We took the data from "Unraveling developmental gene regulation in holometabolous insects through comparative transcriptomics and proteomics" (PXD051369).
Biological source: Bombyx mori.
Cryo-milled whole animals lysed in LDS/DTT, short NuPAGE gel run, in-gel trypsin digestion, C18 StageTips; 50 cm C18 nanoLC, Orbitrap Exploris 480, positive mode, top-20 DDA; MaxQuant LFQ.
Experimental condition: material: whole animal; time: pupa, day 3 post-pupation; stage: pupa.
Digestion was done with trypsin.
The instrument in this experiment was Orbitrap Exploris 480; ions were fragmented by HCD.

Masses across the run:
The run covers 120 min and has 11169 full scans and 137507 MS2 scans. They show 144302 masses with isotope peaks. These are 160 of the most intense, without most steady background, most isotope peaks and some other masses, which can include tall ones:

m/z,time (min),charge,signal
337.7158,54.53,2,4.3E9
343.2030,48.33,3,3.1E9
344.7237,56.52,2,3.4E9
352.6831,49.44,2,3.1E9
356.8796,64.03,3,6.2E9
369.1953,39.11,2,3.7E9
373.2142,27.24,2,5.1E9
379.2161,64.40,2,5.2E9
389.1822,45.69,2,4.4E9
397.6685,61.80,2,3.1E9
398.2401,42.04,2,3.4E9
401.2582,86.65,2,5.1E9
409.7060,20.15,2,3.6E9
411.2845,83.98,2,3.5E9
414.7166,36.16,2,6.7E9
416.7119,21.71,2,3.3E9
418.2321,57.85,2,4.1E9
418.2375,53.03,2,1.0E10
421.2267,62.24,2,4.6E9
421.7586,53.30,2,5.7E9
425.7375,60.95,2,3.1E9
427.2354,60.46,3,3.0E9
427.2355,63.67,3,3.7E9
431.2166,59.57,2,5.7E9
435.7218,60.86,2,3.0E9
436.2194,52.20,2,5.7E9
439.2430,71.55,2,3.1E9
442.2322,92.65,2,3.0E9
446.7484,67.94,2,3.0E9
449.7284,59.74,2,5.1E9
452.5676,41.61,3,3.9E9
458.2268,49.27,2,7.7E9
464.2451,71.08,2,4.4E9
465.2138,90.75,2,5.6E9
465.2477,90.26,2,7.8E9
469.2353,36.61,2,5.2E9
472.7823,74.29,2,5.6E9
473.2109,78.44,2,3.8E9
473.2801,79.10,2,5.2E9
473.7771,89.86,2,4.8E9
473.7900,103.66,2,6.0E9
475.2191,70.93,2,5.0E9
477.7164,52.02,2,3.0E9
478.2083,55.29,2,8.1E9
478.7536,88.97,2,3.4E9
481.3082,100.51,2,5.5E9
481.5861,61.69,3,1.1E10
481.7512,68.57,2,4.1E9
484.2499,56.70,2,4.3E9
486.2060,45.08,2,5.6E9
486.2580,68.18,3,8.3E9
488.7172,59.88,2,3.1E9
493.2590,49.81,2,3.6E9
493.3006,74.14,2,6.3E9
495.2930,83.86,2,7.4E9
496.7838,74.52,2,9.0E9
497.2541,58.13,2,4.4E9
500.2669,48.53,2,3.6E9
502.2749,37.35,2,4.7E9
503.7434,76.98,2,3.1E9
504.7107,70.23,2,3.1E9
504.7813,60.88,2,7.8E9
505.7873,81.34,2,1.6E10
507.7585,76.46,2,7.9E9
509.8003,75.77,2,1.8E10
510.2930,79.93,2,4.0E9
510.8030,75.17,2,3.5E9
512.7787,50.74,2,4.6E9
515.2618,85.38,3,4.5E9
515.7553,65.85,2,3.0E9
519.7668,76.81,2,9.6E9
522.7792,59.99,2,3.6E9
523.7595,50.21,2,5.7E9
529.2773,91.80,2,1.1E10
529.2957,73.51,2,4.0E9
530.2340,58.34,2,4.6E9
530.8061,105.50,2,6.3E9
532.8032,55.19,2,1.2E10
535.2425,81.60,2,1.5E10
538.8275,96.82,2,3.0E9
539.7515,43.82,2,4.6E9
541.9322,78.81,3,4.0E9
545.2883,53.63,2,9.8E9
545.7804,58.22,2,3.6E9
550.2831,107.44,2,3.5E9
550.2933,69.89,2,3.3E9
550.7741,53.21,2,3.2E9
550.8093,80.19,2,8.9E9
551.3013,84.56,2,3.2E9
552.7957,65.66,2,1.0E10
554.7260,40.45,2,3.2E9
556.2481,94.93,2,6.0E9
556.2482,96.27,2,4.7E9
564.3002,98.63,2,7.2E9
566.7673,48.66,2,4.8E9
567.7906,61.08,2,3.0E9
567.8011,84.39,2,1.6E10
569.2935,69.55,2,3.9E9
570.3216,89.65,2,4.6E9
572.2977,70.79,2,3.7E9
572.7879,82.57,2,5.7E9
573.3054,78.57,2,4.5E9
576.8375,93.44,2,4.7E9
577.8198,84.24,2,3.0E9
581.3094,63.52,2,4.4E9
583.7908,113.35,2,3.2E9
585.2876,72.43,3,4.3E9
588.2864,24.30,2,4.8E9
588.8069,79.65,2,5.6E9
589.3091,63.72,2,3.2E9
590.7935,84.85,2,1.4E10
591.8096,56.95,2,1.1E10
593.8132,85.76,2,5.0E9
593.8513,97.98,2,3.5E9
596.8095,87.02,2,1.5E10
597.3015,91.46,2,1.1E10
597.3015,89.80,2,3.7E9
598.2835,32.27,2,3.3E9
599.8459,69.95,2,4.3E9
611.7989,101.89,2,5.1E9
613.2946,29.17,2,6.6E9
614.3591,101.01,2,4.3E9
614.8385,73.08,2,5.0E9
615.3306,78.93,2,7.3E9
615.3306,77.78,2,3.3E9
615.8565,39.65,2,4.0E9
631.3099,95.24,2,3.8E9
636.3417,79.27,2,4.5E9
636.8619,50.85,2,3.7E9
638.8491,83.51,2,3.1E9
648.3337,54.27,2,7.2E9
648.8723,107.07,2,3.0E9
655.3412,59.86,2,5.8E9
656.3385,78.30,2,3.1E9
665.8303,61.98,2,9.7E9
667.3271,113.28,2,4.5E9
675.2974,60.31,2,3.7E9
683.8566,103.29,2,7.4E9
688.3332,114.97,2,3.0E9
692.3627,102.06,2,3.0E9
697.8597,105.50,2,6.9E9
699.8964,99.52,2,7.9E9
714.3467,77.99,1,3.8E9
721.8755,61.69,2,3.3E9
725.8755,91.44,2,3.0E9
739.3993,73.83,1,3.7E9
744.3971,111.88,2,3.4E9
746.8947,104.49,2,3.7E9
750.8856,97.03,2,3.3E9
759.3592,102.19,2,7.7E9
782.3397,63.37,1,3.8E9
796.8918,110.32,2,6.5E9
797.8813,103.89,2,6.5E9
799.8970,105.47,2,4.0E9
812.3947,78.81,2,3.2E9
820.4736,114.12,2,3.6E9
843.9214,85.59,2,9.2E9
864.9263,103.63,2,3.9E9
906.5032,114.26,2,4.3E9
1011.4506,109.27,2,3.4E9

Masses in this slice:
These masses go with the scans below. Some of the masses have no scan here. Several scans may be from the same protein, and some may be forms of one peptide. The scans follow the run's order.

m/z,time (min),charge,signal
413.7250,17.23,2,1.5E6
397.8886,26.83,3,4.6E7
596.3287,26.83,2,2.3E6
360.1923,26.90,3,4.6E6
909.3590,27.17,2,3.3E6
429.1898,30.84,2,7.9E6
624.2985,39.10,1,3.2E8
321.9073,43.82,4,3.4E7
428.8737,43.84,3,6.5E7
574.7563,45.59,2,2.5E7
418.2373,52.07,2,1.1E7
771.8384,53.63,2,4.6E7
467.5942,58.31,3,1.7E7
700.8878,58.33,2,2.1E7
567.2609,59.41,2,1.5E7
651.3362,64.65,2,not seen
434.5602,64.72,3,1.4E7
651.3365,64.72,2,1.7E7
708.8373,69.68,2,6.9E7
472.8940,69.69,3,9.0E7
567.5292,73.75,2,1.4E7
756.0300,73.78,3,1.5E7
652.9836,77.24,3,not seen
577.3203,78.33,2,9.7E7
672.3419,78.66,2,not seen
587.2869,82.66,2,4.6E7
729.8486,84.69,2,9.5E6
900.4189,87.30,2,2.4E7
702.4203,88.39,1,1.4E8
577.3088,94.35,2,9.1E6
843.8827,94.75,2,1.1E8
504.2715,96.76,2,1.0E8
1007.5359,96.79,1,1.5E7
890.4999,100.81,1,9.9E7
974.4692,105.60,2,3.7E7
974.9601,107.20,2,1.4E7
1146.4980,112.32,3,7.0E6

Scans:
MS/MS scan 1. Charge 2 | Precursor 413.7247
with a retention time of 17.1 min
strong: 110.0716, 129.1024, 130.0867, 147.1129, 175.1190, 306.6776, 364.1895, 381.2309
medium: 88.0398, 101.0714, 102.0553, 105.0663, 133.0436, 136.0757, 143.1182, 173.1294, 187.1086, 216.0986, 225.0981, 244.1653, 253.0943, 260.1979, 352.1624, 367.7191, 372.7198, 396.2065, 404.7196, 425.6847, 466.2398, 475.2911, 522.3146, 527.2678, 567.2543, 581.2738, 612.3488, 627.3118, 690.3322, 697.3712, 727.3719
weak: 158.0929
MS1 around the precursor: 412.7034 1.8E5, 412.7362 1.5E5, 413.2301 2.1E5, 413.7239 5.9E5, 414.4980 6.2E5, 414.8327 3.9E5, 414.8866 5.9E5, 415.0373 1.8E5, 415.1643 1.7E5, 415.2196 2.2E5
Explained peaks:
mz,ion
88.0398,Imm-D
101.0714,Imm-Q
110.0716,Imm-H
129.1024,y1-18
130.0867,y1-17
147.1129,y1
187.1086,a2
216.0986,int. SQ
225.0981,int. HS
253.0943,int. DH
260.1979,y2
306.6776,y5^2
352.1624,b3
364.1895,y6^2
404.7196,prec-18^2
466.2398,int. HSQL
475.2911,y4
567.2543,b5
612.3488,y5
727.3719,y6
Match: VDHSQLK
Confidence: 99%
Protein: Protein mesh (H9JIQ1)

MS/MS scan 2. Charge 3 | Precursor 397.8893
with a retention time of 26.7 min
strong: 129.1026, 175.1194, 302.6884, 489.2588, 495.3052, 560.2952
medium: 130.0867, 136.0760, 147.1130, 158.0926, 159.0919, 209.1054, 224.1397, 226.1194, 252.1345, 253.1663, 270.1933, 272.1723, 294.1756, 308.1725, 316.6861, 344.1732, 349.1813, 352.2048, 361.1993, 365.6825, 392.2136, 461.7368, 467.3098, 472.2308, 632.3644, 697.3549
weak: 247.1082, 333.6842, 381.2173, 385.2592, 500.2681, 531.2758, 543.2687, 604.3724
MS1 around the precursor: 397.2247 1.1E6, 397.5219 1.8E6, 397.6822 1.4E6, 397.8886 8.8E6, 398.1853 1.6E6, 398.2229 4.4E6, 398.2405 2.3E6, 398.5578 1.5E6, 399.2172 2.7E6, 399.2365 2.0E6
Explained peaks:
mz,ion
158.0926,y1-17
159.0919,Imm-W
175.1194,y1
209.1054,int. HA
226.1194,int. PQ
253.1663,b2-17
270.1933,b2
308.1725,b5-17^2
316.6861,b5^2
344.1732,y2-17
349.1813,y5^2
352.2048,b6^2
361.1993,y2
392.2136,prec-17^3
461.7368,y7^2
467.3098,a4
472.2308,y3-17
489.2588,y3
495.3052,b4
500.2681,b8-18^2
531.2758,y8-17^2
543.2687,y4-17
560.2952,y4
604.3724,a5
632.3644,b5
697.3549,y5
Match: LRPQHAQWR
Confidence: 99%
Protein: Protein mesh (H9JIQ1)

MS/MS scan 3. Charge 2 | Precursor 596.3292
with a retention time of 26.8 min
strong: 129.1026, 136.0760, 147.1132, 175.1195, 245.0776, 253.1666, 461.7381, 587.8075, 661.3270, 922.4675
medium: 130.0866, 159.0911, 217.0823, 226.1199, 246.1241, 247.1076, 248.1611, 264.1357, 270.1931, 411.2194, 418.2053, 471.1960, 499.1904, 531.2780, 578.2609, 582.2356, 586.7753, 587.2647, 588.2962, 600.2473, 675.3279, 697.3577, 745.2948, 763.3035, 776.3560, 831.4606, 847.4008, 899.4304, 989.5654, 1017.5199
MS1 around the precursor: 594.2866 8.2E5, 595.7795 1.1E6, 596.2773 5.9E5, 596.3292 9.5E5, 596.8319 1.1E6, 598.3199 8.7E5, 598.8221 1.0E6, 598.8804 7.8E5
Same neutral mass as scan 2, in a different charge state and at about the same time. The peaks in common include scan 2's b2, y1, y5 and y7^2.
Explained peaks:
mz,ion
159.0911,Imm-W
175.1195,y1
226.1199,int. PQ
253.1666,b2-17
270.1931,b2
461.7381,y7^2
531.2780,y8-17^2
697.3577,y5
831.4606,b7
922.4675,y7
Match: LRPQHAQWR
Confidence: 99%
Protein: Protein mesh (H9JIQ1)

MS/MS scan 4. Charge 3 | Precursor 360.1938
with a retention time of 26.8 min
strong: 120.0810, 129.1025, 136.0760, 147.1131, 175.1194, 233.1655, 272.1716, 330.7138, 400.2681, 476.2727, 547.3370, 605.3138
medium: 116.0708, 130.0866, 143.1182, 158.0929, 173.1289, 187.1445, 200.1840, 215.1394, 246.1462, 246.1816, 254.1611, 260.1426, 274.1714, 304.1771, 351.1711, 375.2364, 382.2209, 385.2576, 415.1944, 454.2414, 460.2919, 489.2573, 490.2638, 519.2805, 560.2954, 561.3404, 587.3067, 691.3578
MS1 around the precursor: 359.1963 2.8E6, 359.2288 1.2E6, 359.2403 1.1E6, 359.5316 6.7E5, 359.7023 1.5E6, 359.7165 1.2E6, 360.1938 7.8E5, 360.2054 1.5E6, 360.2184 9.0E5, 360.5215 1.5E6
Against scan 2, the neutral mass is about 113.09 Da lighter. Shared peaks include scan 2's y1, y3 and y4. Moved by the same mass, divided by the ion's charge: that scan's b4 to 382.2209 (b3 here), b5 to 519.2805 (b4 here), b5^2 to 260.1426 (b4^2 here).
Explained peaks:
mz,ion
158.0929,y1-17
175.1194,y1
254.1611,b2
260.1426,b4^2
382.2209,b3
489.2573,y3
519.2805,b4
560.2954,y4
Match: RPQHAQWR
Confidence: 98%
Protein: Protein mesh (H9JIQ1)

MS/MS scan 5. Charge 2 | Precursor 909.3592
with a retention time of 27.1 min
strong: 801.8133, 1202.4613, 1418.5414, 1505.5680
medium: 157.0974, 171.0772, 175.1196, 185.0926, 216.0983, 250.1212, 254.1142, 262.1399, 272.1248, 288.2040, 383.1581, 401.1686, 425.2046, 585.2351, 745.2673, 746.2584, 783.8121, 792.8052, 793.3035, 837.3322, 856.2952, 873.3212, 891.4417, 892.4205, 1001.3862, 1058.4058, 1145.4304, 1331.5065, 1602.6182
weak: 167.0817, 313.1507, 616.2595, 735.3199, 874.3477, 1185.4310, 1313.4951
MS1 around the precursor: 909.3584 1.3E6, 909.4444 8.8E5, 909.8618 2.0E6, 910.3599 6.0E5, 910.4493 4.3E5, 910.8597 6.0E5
Explained peaks:
mz,ion
157.0974,int. PS-28
167.0817,int. PS-18
185.0926,int. PS
216.0983,b3
254.1142,int. PSS-18
262.1399,y2
272.1248,int. PSS
313.1507,b4
401.1686,int. PSSE
425.2046,y3
585.2351,y4
616.2595,b7
745.2673,y5
792.8052,y14-18^2
793.3035,y14-17^2
801.8133,y14^2
837.3322,y15^2
856.2952,y6-17
873.3212,y6
1001.3862,y7
1058.4058,y8
1145.4304,y9
1185.4310,y10-17
1202.4613,y10
1313.4951,y11-18
1331.5065,y11
1418.5414,y12
1505.5680,y13
1602.6182,y14
Match: SGAPSSEGSGQQC(+57.02)C(+57.02)YDK
Confidence: 99%
Protein: Protein mesh (H9JIQ1)

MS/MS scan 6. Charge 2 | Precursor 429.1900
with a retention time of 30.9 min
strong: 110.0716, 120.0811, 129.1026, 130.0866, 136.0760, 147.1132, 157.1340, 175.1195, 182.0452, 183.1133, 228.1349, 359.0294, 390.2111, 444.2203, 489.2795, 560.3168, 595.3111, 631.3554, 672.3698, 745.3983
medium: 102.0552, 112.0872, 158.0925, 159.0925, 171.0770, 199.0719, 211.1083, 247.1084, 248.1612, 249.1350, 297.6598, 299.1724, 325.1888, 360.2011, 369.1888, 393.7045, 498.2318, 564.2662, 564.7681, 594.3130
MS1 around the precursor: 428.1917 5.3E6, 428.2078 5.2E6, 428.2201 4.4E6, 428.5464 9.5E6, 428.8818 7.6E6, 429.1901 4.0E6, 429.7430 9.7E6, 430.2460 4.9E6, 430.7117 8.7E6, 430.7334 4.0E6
Explained peaks:
mz,ion
102.0552,Imm-E
120.0811,Imm-F
129.1026,y1-18
130.0866,y1-17
147.1132,y1
199.0719,b2-64
248.1612,y2
595.3111,y5
Match: DM(+15.99)AEFTK
Confidence: 65%
Protein: Protein mesh (H9JIQ1), if the peptide is right

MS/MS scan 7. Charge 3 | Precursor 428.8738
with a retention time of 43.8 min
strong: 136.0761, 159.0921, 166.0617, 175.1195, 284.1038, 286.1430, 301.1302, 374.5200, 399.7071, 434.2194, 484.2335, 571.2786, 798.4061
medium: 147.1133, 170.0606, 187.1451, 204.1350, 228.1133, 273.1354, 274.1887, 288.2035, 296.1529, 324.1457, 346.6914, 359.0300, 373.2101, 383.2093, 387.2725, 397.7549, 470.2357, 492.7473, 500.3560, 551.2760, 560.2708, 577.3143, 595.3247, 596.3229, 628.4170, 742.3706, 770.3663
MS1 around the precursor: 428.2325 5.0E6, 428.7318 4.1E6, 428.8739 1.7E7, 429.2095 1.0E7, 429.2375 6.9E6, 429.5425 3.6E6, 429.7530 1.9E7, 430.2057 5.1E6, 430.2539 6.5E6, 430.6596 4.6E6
Explained peaks:
mz,ion
136.0761,Imm-Y
159.0921,Imm-W
175.1195,y1
273.1354,a2
274.1887,y2
286.1430,y4^2
296.1529,int. HW-28
301.1302,b2
324.1457,int. HW
374.5200,y9^3
399.7071,y7^2
434.2194,y3
484.2335,y8-17^2
492.7473,y8^2
571.2786,y4
798.4061,y7
Match: YHWGGIHC(+57.02)VR
Confidence: 99%
Protein: Protein mesh (H9JIQ1)
Likely co-fragmented peptide: NNQLVIR (2+, m/z 428.75): y2 288.2035, y3 387.2725, b4 470.2357, y4 500.3560, y5 628.4170

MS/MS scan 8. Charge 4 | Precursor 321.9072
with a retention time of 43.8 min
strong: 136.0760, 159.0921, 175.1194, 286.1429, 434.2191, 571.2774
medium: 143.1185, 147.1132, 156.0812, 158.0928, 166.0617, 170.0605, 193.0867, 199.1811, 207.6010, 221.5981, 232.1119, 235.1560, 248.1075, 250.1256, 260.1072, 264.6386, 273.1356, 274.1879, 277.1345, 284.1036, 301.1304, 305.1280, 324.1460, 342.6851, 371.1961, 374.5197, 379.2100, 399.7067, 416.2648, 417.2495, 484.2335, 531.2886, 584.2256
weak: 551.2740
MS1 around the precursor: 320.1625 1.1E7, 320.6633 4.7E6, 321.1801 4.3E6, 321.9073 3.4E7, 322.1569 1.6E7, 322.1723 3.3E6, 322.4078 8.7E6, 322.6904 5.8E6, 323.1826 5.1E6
Same neutral mass as scan 7, at another charge and at about the same time. The peaks in common include that scan's b2, y1, y2, y3, y4, y4^2, y7^2 and y9^3.
Explained peaks:
mz,ion
136.0760,Imm-Y
158.0928,y1-17
159.0921,Imm-W
175.1194,y1
232.1119,int. C(+57.02)V-28
260.1072,int. C(+57.02)V
273.1356,a2
274.1879,y2
286.1429,y4^2
301.1304,b2
324.1460,int. HW
342.6851,y5^2
371.1961,y6^2
374.5197,y9^3
399.7067,y7^2
434.2191,y3
484.2335,y8-17^2
571.2774,y4
Match: YHWGGIHC(+57.02)VR
Confidence: 99%
Protein: Protein mesh (H9JIQ1)

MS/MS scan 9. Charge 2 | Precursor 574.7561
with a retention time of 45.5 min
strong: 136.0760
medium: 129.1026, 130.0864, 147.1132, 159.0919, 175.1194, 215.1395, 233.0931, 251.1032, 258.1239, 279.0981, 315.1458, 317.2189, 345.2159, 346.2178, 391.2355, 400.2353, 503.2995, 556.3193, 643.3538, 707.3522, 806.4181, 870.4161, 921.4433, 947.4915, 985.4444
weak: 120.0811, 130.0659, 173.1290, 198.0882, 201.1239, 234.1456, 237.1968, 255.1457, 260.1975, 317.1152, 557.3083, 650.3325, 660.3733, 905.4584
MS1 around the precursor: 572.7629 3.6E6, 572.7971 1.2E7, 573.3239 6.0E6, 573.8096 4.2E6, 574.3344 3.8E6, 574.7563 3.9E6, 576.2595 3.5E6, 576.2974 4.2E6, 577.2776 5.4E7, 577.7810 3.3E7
Explained peaks:
mz,ion
136.0760,Imm-Y
175.1194,y1
251.1032,a2
279.0981,b2
503.2995,y4
643.3538,y6-64
650.3325,y5
707.3522,y6
806.4181,y7-64
870.4161,y7
921.4433,y8-64
985.4444,y8
Match: YDYGM(+15.99)TLNR
Confidence: 99%
Protein: Protein mesh (H9JIQ1)

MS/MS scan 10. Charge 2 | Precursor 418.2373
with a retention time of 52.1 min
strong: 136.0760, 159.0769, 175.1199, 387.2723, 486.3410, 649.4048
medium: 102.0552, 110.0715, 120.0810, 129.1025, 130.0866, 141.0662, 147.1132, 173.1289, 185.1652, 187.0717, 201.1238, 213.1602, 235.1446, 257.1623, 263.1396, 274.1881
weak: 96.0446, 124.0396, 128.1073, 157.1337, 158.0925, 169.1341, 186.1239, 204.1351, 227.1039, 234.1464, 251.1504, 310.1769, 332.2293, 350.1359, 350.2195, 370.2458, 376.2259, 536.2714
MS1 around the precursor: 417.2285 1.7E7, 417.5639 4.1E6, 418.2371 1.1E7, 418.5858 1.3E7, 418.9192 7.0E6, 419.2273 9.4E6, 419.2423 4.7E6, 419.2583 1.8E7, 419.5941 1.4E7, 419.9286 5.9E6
Explained peaks:
mz,ion
102.0552,Imm-E
136.0760,Imm-Y
158.0925,y1-17
159.0769,a2
175.1199,y1
185.1652,int. VL-28
187.0717,b2
213.1602,int. VL
235.1446,int. YV-28
257.1623,y2-17
263.1396,int. YV
274.1881,y2
350.1359,b3
370.2458,y3-17
376.2259,int. YVL
387.2723,y3
486.3410,y4
649.4048,y5
Match: GEYVLVR
Confidence: 90%
Protein: Protein mesh (H9JIQ1)

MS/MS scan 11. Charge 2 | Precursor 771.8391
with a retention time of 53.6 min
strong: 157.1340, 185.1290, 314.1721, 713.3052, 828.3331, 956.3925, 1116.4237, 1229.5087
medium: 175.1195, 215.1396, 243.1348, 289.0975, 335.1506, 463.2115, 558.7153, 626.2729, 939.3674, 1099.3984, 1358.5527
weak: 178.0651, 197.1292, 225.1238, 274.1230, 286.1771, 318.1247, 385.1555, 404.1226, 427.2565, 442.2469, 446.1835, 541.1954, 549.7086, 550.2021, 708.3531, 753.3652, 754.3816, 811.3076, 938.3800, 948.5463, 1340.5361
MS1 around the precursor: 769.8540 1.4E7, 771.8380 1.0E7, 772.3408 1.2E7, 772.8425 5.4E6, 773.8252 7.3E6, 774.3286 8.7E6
Explained peaks:
mz,ion
157.1340,a2
175.1195,y1
185.1290,b2
215.1396,int. IE-28
225.1238,int. IE-18
243.1348,int. IE
274.1230,int. IC(+57.02)
286.1771,a3
289.0975,int. C(+57.02)Q
314.1721,b3
318.1247,y2-17
335.1506,y2
404.1226,int. C(+57.02)QD
427.2565,b4
446.1835,y3-17
463.2115,y3
549.7086,y8-18^2
550.2021,y8-17^2
558.7153,y8^2
626.2729,y4
713.3052,y5
811.3076,y6-17
828.3331,y6
938.3800,y7-18
939.3674,y7-17
956.3925,y7
1099.3984,y8-17
1116.4237,y8
1229.5087,y9
1340.5361,y10-18
1358.5527,y10
Match: AIEIC(+57.02)QDSYQC(+57.02)R
Confidence: 99%
Protein: Protein mesh (H9JIQ1)

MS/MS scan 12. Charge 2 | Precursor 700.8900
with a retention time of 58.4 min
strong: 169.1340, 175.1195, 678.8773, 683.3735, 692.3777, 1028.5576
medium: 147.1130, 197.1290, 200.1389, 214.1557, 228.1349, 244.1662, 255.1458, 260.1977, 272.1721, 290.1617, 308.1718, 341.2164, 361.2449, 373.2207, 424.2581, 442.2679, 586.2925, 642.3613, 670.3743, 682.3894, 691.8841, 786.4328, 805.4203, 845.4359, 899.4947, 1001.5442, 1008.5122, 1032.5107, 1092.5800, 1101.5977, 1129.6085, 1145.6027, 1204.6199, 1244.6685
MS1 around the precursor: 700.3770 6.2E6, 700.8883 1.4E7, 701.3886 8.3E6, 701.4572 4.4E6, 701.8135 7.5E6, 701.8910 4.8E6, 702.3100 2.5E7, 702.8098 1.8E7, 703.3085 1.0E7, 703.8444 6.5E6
Explained peaks:
mz,ion
175.1195,y1
255.1458,y2-17
272.1721,y2
373.2207,y3
691.8841,prec-18^2
692.3777,prec-17^2
786.4328,b7
1028.5576,b9
1032.5107,y9
1129.6085,b10
1145.6027,y10
1244.6685,y11
Match: RVISC(+57.02)GILETPR
Confidence: 99%
Protein: Protein mesh (H9JIQ1)

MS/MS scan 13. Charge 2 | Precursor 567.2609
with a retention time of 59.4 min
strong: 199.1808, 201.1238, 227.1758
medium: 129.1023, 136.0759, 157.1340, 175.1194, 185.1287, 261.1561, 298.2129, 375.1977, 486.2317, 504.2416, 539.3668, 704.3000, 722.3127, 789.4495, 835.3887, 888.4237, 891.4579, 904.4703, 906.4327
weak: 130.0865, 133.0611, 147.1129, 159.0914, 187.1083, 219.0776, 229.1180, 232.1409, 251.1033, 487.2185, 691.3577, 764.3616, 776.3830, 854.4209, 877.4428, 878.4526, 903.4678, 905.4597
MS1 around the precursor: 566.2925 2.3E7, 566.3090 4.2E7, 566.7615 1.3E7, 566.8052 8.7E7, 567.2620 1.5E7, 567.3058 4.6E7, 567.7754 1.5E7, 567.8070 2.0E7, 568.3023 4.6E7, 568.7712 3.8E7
Explained peaks:
mz,ion
136.0759,Imm-Y
175.1194,y1
251.1033,a2
691.3577,y6
854.4209,y7
Match: YDYGMTLNR selected as M+1
Confidence: 75%
Protein: Protein mesh (H9JIQ1), if the peptide is right

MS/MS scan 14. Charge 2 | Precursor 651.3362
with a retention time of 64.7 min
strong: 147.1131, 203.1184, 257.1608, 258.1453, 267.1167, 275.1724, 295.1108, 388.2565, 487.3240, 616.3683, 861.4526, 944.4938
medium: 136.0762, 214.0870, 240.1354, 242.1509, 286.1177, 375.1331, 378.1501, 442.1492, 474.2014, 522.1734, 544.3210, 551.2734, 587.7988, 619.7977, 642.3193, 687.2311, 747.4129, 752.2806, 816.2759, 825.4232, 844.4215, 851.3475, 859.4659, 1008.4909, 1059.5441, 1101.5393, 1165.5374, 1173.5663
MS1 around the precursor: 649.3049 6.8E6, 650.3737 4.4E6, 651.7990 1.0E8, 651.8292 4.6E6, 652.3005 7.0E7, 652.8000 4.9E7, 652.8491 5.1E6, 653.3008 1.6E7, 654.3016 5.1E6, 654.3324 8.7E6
Explained peaks: -
Match: no confident match
Several fragments fit a peptide of similar m/z: M(+15.99)FM(+15.99)NMEVLQK (2+, m/z 651.80): y1 147.1131, y2 275.1724, b2 295.1108, y3 388.2565, b3 442.1492, y4 487.3240, y5 616.3683, b5 687.2311, b6 816.2759, y7 861.4526, y8 1008.4909

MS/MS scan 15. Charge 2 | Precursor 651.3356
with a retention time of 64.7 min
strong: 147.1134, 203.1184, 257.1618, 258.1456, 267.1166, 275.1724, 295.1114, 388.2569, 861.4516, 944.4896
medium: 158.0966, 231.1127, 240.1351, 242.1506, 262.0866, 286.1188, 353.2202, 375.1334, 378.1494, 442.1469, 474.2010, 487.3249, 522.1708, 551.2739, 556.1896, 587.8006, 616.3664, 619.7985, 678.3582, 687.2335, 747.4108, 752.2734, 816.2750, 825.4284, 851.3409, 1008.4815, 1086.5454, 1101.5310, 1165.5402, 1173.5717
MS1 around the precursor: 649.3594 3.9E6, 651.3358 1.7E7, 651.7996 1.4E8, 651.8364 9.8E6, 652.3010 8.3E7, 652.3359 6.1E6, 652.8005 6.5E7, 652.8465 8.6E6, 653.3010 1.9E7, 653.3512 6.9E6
Explained peaks:
mz,ion
678.3582,y6
825.4284,y7
1008.4815,b9-18
1086.5454,y9
1173.5717,y10
Match: KSNFFFTPGTR
Confidence: 90%
Protein: Protein mesh (H9JIQ1)
Likely co-fragmented peptide: M(+15.99)FM(+15.99)NMEVLQK (2+, m/z 651.80): y1 147.1134, y2 275.1724, b2 295.1114, y3 388.2569, b3 442.1469, y4 487.3249, b4 556.1896, y5 616.3664, b5 687.2335, y6 747.4108, b6 816.2750, y7 861.4516

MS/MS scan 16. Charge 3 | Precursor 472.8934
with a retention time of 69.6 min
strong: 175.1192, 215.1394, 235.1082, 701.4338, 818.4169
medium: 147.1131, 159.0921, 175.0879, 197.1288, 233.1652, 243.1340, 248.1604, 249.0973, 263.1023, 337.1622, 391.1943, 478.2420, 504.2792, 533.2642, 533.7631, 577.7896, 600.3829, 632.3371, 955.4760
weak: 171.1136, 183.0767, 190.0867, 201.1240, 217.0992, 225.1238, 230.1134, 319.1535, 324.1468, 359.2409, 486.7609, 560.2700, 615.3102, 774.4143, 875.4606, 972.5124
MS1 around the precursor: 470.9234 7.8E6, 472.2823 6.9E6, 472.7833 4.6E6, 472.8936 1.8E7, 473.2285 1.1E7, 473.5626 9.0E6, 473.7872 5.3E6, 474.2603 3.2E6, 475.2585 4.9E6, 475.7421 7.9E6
Explained peaks:
mz,ion
159.0921,Imm-W
175.1192,y1
197.1288,int. LT-18
215.1394,int. LT
235.1082,a2
263.1023,b2
324.1468,int. HW
337.1622,int. AQH
391.1943,y3
478.2420,y7^2
504.2792,y4
533.2642,y8-18^2
533.7631,y8-17^2
577.7896,y9^2
615.3102,y5-17
632.3371,y5
818.4169,y6
955.4760,y7
Match: DFAQHWQLTDR
Confidence: 99%
Protein: Protein mesh (H9JIQ1)

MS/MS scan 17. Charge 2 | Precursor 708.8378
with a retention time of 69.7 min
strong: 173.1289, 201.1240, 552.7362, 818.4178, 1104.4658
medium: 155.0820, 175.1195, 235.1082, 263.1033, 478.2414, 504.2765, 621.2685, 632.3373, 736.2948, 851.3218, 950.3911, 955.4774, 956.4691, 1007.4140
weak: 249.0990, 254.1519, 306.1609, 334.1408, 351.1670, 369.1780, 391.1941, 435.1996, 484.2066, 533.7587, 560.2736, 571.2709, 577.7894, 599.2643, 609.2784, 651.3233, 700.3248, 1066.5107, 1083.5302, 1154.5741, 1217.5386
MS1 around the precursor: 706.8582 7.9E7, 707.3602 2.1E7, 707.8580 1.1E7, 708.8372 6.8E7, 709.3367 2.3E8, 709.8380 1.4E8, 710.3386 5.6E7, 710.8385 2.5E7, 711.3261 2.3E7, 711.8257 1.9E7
The same neutral mass as scan 16, in a different charge state and at about the same time. The peaks in common include that scan's y1, y3, y4, y5, y6, y7, y7^2 and y9^2.
Explained peaks:
mz,ion
175.1195,y1
235.1082,a2
263.1033,b2
334.1408,b3
391.1941,y3
478.2414,y7^2
504.2765,y4
533.7587,y8-17^2
577.7894,y9^2
599.2643,b5
632.3373,y5
651.3233,y10^2
700.3248,prec-17^2
818.4178,y6
955.4774,y7
1066.5107,y8-17
1083.5302,y8
1154.5741,y9
Match: DFAQHWQLTDR
Confidence: 99%
Protein: Protein mesh (H9JIQ1)
Likely co-fragmented peptide: TVIPGVDDGEEMR (2+, m/z 709.33): b2 201.1240, y2 306.1609, y3 435.1996, y5 621.2685, y6 736.2948, y7 851.3218, y8 950.3911, y9 1007.4140, y10 1104.4658

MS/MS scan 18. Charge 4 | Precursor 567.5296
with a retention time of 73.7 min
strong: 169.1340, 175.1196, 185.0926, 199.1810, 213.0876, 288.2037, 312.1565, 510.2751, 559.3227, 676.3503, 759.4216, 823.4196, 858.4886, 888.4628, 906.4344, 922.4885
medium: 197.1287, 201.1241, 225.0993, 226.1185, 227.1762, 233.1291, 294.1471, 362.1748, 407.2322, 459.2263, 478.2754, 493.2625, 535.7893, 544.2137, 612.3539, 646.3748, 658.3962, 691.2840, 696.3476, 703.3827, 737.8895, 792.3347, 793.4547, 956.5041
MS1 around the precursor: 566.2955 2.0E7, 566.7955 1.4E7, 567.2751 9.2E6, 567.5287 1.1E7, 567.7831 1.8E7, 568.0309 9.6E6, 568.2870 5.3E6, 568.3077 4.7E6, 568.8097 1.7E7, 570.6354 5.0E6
Explained peaks:
mz,ion
175.1196,y1
225.0993,b2
544.2137,b5
559.3227,y5
658.3962,y6
691.2840,b6
737.8895,y13^2
792.3347,b7
Match: SHDFGFTPYNEANKVPSLSR selected as M+1
Confidence: 90%
Protein: Protein mesh (H9JIQ1)

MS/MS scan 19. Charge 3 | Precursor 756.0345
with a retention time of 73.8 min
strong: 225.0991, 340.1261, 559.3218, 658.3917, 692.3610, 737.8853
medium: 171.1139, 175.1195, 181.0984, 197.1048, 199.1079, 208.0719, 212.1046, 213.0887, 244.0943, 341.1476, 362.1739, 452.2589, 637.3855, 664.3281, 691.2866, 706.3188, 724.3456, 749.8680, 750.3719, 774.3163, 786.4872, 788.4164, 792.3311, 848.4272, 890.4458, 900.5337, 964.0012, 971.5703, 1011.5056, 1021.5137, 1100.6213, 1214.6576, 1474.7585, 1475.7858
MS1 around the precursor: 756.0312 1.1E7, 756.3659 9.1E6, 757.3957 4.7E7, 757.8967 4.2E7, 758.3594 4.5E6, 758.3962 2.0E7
Explained peaks:
mz,ion
171.1139,int. TP-28
175.1195,y1
181.0984,int. TP-18
197.1048,a2
199.1079,int. TP
225.0991,b2
244.0943,int. NE
340.1261,b3
362.1739,int. TPY
559.3218,y5
658.3917,y6
691.2866,b6
737.8853,y13^2
750.3719,prec-17^3
774.3163,b7-18
786.4872,y7
788.4164,y14^2
792.3311,b7
890.4458,y16^2
900.5337,y8
964.0012,y17^2
971.5703,y9
1021.5137,y18^2
1100.6213,y10
1214.6576,y11
1474.7585,y13
Match: SHDFGFTPYNEANKVPSLSR
Confidence: 99%
Protein: Protein mesh (H9JIQ1)

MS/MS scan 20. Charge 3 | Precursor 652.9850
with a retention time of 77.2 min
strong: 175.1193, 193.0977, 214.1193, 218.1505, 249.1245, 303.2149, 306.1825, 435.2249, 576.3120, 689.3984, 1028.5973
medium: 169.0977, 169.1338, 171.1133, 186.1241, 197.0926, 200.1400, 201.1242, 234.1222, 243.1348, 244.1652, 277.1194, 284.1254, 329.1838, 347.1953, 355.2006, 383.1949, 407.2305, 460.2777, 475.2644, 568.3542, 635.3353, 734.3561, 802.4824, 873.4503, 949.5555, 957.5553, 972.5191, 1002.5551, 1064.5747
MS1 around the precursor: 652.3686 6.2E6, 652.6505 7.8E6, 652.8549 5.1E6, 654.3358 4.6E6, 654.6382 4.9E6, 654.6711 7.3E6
Explained peaks:
mz,ion
175.1193,y1
186.1241,a2
197.0926,b2-17
214.1193,b2
303.2149,y2
475.2644,y4
576.3120,y5
689.3984,y6
802.4824,y7
949.5555,y8
1064.5747,y9
Match: VNFEC(+57.02)NQDFILTGDKR selected as M+1
Confidence: 95%
Protein: Protein mesh (H9JIQ1)

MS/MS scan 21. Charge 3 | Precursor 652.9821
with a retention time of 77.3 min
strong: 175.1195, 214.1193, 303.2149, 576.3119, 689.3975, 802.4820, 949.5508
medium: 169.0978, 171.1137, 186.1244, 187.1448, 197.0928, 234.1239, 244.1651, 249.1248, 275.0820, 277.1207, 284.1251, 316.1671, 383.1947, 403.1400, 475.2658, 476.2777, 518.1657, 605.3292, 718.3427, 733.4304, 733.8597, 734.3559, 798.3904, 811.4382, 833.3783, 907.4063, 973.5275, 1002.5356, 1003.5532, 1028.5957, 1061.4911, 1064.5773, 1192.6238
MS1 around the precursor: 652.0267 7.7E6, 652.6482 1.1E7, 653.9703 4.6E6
Explained peaks:
mz,ion
175.1195,y1
186.1244,a2
197.0928,b2-17
214.1193,b2
249.1248,int. FE-28
275.0820,int. C(+57.02)N
277.1207,int. FE
303.2149,y2
403.1400,int. C(+57.02)NQ
475.2658,y4
518.1657,int. C(+57.02)NQD
576.3119,y5
689.3975,y6
733.8597,y12^2
734.3559,y12^2 isotope
802.4820,y7
949.5508,y8
1064.5773,y9
Match: VNFEC(+57.02)NQDFILTGDKR selected as M+1
Confidence: 99%
Protein: Protein mesh (H9JIQ1)

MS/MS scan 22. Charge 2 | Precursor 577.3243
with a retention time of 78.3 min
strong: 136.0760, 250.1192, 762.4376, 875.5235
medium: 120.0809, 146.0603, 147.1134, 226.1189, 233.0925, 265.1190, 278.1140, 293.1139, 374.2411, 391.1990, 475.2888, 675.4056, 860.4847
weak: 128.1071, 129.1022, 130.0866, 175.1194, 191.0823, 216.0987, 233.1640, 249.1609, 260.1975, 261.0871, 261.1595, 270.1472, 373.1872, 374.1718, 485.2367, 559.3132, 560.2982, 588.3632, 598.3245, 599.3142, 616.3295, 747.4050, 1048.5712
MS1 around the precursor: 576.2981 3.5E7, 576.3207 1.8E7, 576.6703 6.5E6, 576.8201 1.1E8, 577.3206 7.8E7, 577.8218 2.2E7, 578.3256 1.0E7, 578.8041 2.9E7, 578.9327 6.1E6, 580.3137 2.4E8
Explained peaks:
mz,ion
129.1022,y1-18
130.0866,y1-17
136.0760,Imm-Y
147.1134,y1
216.0987,int. TN
250.1192,a2
260.1975,y2
261.0871,b2-17
278.1140,b2
373.1872,b3-18
374.1718,b3-17
374.2411,y3
391.1990,b3
475.2888,y4
675.4056,y6
762.4376,y7
875.5235,y8
Match: NYLSSITNIK selected as M+1
Confidence: 90%
Protein: Protein mesh (H9JIQ1)

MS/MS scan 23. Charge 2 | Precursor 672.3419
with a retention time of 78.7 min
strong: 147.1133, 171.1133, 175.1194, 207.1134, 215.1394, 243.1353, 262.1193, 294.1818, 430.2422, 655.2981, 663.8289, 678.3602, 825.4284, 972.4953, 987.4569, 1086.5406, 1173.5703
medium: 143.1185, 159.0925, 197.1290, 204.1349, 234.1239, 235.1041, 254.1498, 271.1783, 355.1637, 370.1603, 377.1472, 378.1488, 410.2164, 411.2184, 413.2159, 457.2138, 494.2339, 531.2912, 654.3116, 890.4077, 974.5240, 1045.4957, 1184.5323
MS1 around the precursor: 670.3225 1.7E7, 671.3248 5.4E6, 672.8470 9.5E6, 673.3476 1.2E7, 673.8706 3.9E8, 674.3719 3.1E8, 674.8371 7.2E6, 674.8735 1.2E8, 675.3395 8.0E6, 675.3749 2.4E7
Relative to scan 15, this peptide measures about 42.01 Da heavier. Recurring here: that scan's y6, y7, y9 and y10.
Explained peaks:
mz,ion
143.1185,a1
171.1133,b1
175.1194,y1
234.1239,int. NF-28
262.1193,int. NF
355.1637,b3-17
413.2159,y7^2
430.2422,y4
531.2912,y5
663.8289,prec-17^2
678.3602,y6
825.4284,y7
972.4953,y8
1086.5406,y9
1173.5703,y10
Match: (+42.01)-KSNFFFTPGTR
Confidence: 90%
Protein: Protein mesh (H9JIQ1)

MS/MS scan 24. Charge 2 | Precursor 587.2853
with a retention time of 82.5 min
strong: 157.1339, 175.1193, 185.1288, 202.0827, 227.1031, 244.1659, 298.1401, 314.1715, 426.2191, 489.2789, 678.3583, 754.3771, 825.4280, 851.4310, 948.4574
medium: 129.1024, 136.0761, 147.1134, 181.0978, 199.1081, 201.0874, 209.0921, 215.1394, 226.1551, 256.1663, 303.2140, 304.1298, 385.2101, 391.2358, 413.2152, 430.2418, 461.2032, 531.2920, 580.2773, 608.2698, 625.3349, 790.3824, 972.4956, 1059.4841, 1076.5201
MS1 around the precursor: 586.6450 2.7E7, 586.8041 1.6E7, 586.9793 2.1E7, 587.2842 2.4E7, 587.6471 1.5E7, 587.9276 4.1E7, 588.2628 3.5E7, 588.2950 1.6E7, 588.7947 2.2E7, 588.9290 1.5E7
Compared with scan 23, the neutral mass is about 170.11 Da lighter. Shared peaks include that scan's y1, y4, y5, y6, y7, y7^2 and y8.
Explained peaks:
mz,ion
175.1193,y1
202.0827,b2
413.2152,y7^2
430.2418,y4
531.2920,y5
678.3583,y6
825.4280,y7
972.4956,y8
Match: SNFFFTPGTR
Confidence: 90%
Protein: Protein mesh (H9JIQ1)
Likely co-fragmented peptide: IAELAALQGTWDGEKR (3+, m/z 586.64): b2 185.1288, y2 303.2140, b3 314.1715, y4 489.2789, y6 790.3824, y8 948.4574, y9 1076.5201

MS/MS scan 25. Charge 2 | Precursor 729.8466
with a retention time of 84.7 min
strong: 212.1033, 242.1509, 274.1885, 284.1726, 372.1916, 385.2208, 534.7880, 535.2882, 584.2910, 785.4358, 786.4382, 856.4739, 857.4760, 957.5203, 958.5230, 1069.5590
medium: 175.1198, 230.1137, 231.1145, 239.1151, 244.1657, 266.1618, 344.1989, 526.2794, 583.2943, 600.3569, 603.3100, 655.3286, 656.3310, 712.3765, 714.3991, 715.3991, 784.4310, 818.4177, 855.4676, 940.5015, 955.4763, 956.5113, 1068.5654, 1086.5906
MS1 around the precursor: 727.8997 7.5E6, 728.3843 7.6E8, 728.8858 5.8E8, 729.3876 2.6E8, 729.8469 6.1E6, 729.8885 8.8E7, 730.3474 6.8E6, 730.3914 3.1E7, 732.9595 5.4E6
Explained peaks: -
Match: no reliable match

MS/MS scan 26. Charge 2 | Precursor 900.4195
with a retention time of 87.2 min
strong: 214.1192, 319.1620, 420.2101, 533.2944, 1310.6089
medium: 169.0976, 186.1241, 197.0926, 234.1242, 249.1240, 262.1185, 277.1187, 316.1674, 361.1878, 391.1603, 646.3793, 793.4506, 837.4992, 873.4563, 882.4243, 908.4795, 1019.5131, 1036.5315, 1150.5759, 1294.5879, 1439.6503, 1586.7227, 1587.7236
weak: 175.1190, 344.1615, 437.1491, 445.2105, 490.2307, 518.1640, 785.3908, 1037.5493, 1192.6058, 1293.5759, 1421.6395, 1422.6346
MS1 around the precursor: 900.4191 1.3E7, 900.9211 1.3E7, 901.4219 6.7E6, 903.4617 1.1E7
Explained peaks:
mz,ion
186.1241,a2
197.0926,b2-17
214.1192,b2
234.1242,int. NF-28
249.1240,int. FE-28
262.1185,int. NF
277.1187,int. FE
319.1620,y3
344.1615,b3-17
361.1878,b3
391.1603,int. NFE
420.2101,y4
437.1491,int. FEC(+57.02)
490.2307,b4
518.1640,int. C(+57.02)NQD
533.2944,y5
646.3793,y6
793.4506,y7
908.4795,y8
1019.5131,y9-17
1036.5315,y9
1150.5759,y10
1293.5759,y11-17
1294.5879,y11-17 isotope
1310.6089,y11
1421.6395,y12-18
1422.6346,y12-17
1439.6503,y12
1586.7227,y13
1587.7236,y13 isotope
Match: VNFEC(+57.02)NQDFILTGDK
Confidence: 99%
Protein: Protein mesh (H9JIQ1)

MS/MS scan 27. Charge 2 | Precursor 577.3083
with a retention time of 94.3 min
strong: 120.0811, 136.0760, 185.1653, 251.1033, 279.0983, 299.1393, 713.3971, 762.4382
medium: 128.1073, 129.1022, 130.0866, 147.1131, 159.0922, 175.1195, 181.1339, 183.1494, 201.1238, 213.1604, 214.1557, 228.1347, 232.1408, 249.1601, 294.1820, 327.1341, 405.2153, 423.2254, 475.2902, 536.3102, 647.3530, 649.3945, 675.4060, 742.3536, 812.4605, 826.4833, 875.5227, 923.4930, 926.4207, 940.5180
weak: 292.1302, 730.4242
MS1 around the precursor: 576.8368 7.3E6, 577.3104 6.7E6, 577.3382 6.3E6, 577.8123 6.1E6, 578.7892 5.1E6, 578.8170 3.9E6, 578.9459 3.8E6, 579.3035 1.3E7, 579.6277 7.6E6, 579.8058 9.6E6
Explained peaks:
mz,ion
129.1022,y1-18
130.0866,y1-17
136.0760,Imm-Y
147.1131,y1
251.1033,a2
279.0983,b2
475.2902,y4
675.4060,y6
762.4382,y7
875.5227,y8
Match: N(+0.98)YLSSITNIK
Confidence: 98%
Protein: Protein mesh (H9JIQ1)

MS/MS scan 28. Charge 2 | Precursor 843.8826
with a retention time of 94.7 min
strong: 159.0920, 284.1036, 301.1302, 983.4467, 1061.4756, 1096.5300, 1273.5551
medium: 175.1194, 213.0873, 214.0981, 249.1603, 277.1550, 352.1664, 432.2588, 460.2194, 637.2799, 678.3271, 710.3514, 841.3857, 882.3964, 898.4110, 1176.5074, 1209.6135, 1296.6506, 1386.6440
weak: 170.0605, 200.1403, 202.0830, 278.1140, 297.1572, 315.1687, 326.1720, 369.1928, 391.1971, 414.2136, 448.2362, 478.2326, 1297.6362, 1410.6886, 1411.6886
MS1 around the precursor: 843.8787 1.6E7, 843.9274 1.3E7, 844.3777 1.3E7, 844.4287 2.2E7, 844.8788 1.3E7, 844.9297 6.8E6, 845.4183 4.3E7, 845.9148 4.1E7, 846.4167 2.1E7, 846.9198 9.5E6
Explained peaks:
mz,ion
159.0920,Imm-W
175.1194,y1
213.0873,int. PD
284.1036,b2-17
301.1302,b2
326.1720,int. LPD
414.2136,b3
448.2362,y3
637.2799,y10^2
678.3271,y5
841.3857,y6
898.4110,y7
1061.4756,y8
1176.5074,y9
1273.5551,y10
1386.6440,y11
Match: WNLPDYGYTEC(+57.02)LR
Confidence: 99%
Protein: Protein mesh (H9JIQ1)
Likely co-fragmented peptide: LYNSILTGDYDSAVR (2+, m/z 843.91): b2 277.1550, b3 391.1971, y4 432.2588, b4 478.2326, y6 710.3514, y8 882.3964, y9 983.4467, y10 1096.5300, y11 1209.6135, y12 1296.6506, y13 1410.6886

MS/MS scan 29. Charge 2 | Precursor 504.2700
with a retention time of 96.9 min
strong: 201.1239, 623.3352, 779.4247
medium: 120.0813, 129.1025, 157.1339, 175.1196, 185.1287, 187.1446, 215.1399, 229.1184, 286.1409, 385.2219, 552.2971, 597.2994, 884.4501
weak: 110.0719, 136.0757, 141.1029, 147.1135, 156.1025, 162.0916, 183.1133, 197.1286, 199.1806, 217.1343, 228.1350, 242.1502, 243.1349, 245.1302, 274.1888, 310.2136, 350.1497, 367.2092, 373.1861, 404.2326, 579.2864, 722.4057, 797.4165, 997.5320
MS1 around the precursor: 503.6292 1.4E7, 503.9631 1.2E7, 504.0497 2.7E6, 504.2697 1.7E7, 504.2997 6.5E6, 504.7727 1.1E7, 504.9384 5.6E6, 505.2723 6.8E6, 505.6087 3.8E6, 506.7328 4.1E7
Explained peaks:
mz,ion
120.0813,Imm-F
175.1196,y1
201.1239,a2
228.1350,int. GVA
229.1184,b2
274.1888,y2
286.1409,b3
404.2326,y3-17
552.2971,y4
623.3352,y5
722.4057,y6
779.4247,y7
Match: DIGVAMFVR
Confidence: 95%
Protein: Protein mesh (H9JIQ1)

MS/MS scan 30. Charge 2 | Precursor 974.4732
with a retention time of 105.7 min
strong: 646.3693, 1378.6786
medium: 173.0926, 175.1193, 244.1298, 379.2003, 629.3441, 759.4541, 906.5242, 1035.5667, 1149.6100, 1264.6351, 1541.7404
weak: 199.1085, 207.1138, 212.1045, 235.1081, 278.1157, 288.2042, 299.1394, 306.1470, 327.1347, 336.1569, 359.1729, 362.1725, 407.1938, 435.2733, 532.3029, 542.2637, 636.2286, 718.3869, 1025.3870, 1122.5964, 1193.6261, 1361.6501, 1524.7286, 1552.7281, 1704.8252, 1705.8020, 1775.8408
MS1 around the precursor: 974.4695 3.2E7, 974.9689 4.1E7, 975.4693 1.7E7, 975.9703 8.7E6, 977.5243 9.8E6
Explained peaks:
mz,ion
173.0926,b2
175.1193,y1
207.1138,int. AY-28
212.1045,int. PN
235.1081,int. AY
244.1298,b3
278.1157,int. YN
288.2042,y2
299.1394,int. YY-28
306.1470,int. AAY
327.1347,int. YY
359.1729,int. PNF
379.2003,a4
407.1938,b4
435.2733,y3
629.3441,y5-17
646.3693,y5
759.4541,y6
906.5242,y7
1025.3870,b9-17
1035.5667,y8
1149.6100,y9
1264.6351,y10
1361.6501,y11-17
1378.6786,y11
1524.7286,y12-17
1541.7404,y12
1775.8408,y14
Match: TAAYYNDNEFIPNFIR
Confidence: 90%
Protein: Protein mesh (H9JIQ1)

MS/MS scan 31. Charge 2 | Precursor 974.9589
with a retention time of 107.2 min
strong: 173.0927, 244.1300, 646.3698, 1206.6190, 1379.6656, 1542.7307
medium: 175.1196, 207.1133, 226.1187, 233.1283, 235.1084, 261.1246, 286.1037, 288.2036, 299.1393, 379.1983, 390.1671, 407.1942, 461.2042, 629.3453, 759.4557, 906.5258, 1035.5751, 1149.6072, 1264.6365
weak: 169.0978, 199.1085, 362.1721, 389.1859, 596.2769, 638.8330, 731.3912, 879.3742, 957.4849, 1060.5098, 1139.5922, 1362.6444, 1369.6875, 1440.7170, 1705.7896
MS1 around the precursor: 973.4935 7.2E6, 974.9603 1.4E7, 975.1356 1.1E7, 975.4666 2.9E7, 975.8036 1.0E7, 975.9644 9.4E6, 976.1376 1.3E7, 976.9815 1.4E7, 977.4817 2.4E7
Compared with scan 30, the neutral mass is about 0.97 Da heavier. Shared peaks include that scan's y1, y2, y5, y6, y7, y8, y9 and y10. Shifted by that mass: scan 30's y11 to 1379.6656, y12 to 1542.7307.
Explained peaks:
mz,ion
173.0927,b2
175.1196,y1
207.1133,int. AY-28
226.1187,b3-18
235.1084,int. AY
244.1300,b3
288.2036,y2
379.1983,a4
389.1859,b4-18
407.1942,b4
629.3453,y5-17
646.3698,y5
759.4557,y6
906.5258,y7
1035.5751,y8
1149.6072,y9
1264.6365,y10
1362.6444,y11-17
1379.6656,y11
1542.7307,y12
1705.7896,y13
Match: TAAYYN(+0.98)DNEFIPNFIR
Confidence: 99%
Protein: Protein mesh (H9JIQ1)

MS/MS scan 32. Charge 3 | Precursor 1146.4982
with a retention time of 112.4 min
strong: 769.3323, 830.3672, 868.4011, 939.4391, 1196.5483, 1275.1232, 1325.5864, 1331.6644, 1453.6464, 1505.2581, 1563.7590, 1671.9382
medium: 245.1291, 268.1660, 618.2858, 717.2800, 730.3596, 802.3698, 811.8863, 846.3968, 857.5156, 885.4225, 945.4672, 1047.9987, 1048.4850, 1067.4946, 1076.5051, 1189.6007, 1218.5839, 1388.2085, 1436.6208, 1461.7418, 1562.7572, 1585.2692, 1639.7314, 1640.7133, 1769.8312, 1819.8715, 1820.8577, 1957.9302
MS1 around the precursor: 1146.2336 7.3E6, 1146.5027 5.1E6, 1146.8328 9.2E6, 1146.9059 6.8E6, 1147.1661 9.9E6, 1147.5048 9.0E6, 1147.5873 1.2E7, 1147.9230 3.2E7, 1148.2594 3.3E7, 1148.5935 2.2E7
Explained peaks:
mz,ion
717.2800,b5
769.3323,y6
802.3698,a6
830.3672,b6
868.4011,y7
939.4391,y8
1067.4946,y9
1196.5483,y10
1325.5864,y11
1436.6208,y12-17
1453.6464,y12
1639.7314,y13
Match: WFHDMIPFYQC(+57.02)C(+57.02)LWQEEQAVGC(+57.02)ETFR
Confidence: 90%
Protein: Protein mesh (H9JIQ1)
Likely co-fragmented peptide: GPLC(+57.02)SFLILNNIHHGEAPFEIMVIDENEAR (3+, m/z 1145.90): b3 268.1660, y5 618.2858, y7 846.3968, y8 945.4672, y9 1076.5051, y10 1189.6007, y13 1562.7572, y16 1819.8715

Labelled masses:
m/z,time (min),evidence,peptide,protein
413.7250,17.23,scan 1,VDHSQLK,Protein mesh (H9JIQ1)
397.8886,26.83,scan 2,LRPQHAQWR,Protein mesh (H9JIQ1)
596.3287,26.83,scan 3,LRPQHAQWR,Protein mesh (H9JIQ1)
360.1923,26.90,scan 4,RPQHAQWR,Protein mesh (H9JIQ1)
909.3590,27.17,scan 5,SGAPSSEGSGQQC(+57.02)C(+57.02)YDK,Protein mesh (H9JIQ1)
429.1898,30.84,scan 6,DM(+15.99)AEFTK (uncertain),"Protein mesh (H9JIQ1), if the peptide is right"
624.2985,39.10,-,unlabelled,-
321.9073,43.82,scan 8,YHWGGIHC(+57.02)VR,Protein mesh (H9JIQ1)
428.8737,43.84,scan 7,YHWGGIHC(+57.02)VR,Protein mesh (H9JIQ1)
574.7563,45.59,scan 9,YDYGM(+15.99)TLNR,Protein mesh (H9JIQ1)
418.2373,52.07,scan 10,GEYVLVR,Protein mesh (H9JIQ1)
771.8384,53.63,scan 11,AIEIC(+57.02)QDSYQC(+57.02)R,Protein mesh (H9JIQ1)
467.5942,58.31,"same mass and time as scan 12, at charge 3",RVISC(+57.02)GILETPR,Protein mesh (H9JIQ1)
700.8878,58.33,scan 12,RVISC(+57.02)GILETPR,Protein mesh (H9JIQ1)
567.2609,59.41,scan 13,YDYGMTLNR selected as M+1 (uncertain),"Protein mesh (H9JIQ1), if the peptide is right"
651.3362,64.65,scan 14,unlabelled,-
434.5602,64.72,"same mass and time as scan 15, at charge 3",KSNFFFTPGTR,Protein mesh (H9JIQ1)
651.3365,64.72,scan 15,KSNFFFTPGTR,Protein mesh (H9JIQ1)
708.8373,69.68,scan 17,DFAQHWQLTDR,Protein mesh (H9JIQ1)
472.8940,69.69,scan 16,DFAQHWQLTDR,Protein mesh (H9JIQ1)
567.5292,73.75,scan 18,SHDFGFTPYNEANKVPSLSR selected as M+1,Protein mesh (H9JIQ1)
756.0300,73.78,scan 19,SHDFGFTPYNEANKVPSLSR,Protein mesh (H9JIQ1)
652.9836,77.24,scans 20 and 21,VNFEC(+57.02)NQDFILTGDKR selected as M+1,Protein mesh (H9JIQ1)
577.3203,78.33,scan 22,NYLSSITNIK selected as M+1,Protein mesh (H9JIQ1)
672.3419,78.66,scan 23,(+42.01)-KSNFFFTPGTR,Protein mesh (H9JIQ1)
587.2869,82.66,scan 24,SNFFFTPGTR,Protein mesh (H9JIQ1)
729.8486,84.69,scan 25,unlabelled,-
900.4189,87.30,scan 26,VNFEC(+57.02)NQDFILTGDK,Protein mesh (H9JIQ1)
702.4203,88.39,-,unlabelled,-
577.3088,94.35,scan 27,N(+0.98)YLSSITNIK,Protein mesh (H9JIQ1)
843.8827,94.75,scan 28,WNLPDYGYTEC(+57.02)LR,Protein mesh (H9JIQ1)
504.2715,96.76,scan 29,DIGVAMFVR,Protein mesh (H9JIQ1)
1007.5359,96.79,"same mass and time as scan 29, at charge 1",DIGVAMFVR,Protein mesh (H9JIQ1)
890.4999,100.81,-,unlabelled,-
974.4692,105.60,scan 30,TAAYYNDNEFIPNFIR,Protein mesh (H9JIQ1)
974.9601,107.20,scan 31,TAAYYN(+0.98)DNEFIPNFIR,Protein mesh (H9JIQ1)
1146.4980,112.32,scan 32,WFHDMIPFYQC(+57.02)C(+57.02)LWQEEQAVGC(+57.02)ETFR,Protein mesh (H9JIQ1)

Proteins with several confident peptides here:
- Scans 1, 2, 3, 4, 5, 7, 8, 9, 10, 11, 12, 15, 16, 17, 18, 19, 20, 21, 22, 23, 24, 26, 27, 28, 29, 30, 31 and 32: 20 peptides of Protein mesh (H9JIQ1). These scans cover residues 705-731, 750-795, 835-848, 888-896, 1006-1016, 1020-1028, 1033-1048, 1065-1085, 1093-1102, 1108-1119, 1123-1149 and 1158-1170 of its 1583 residues. Scans 6 and 13 may belong here too.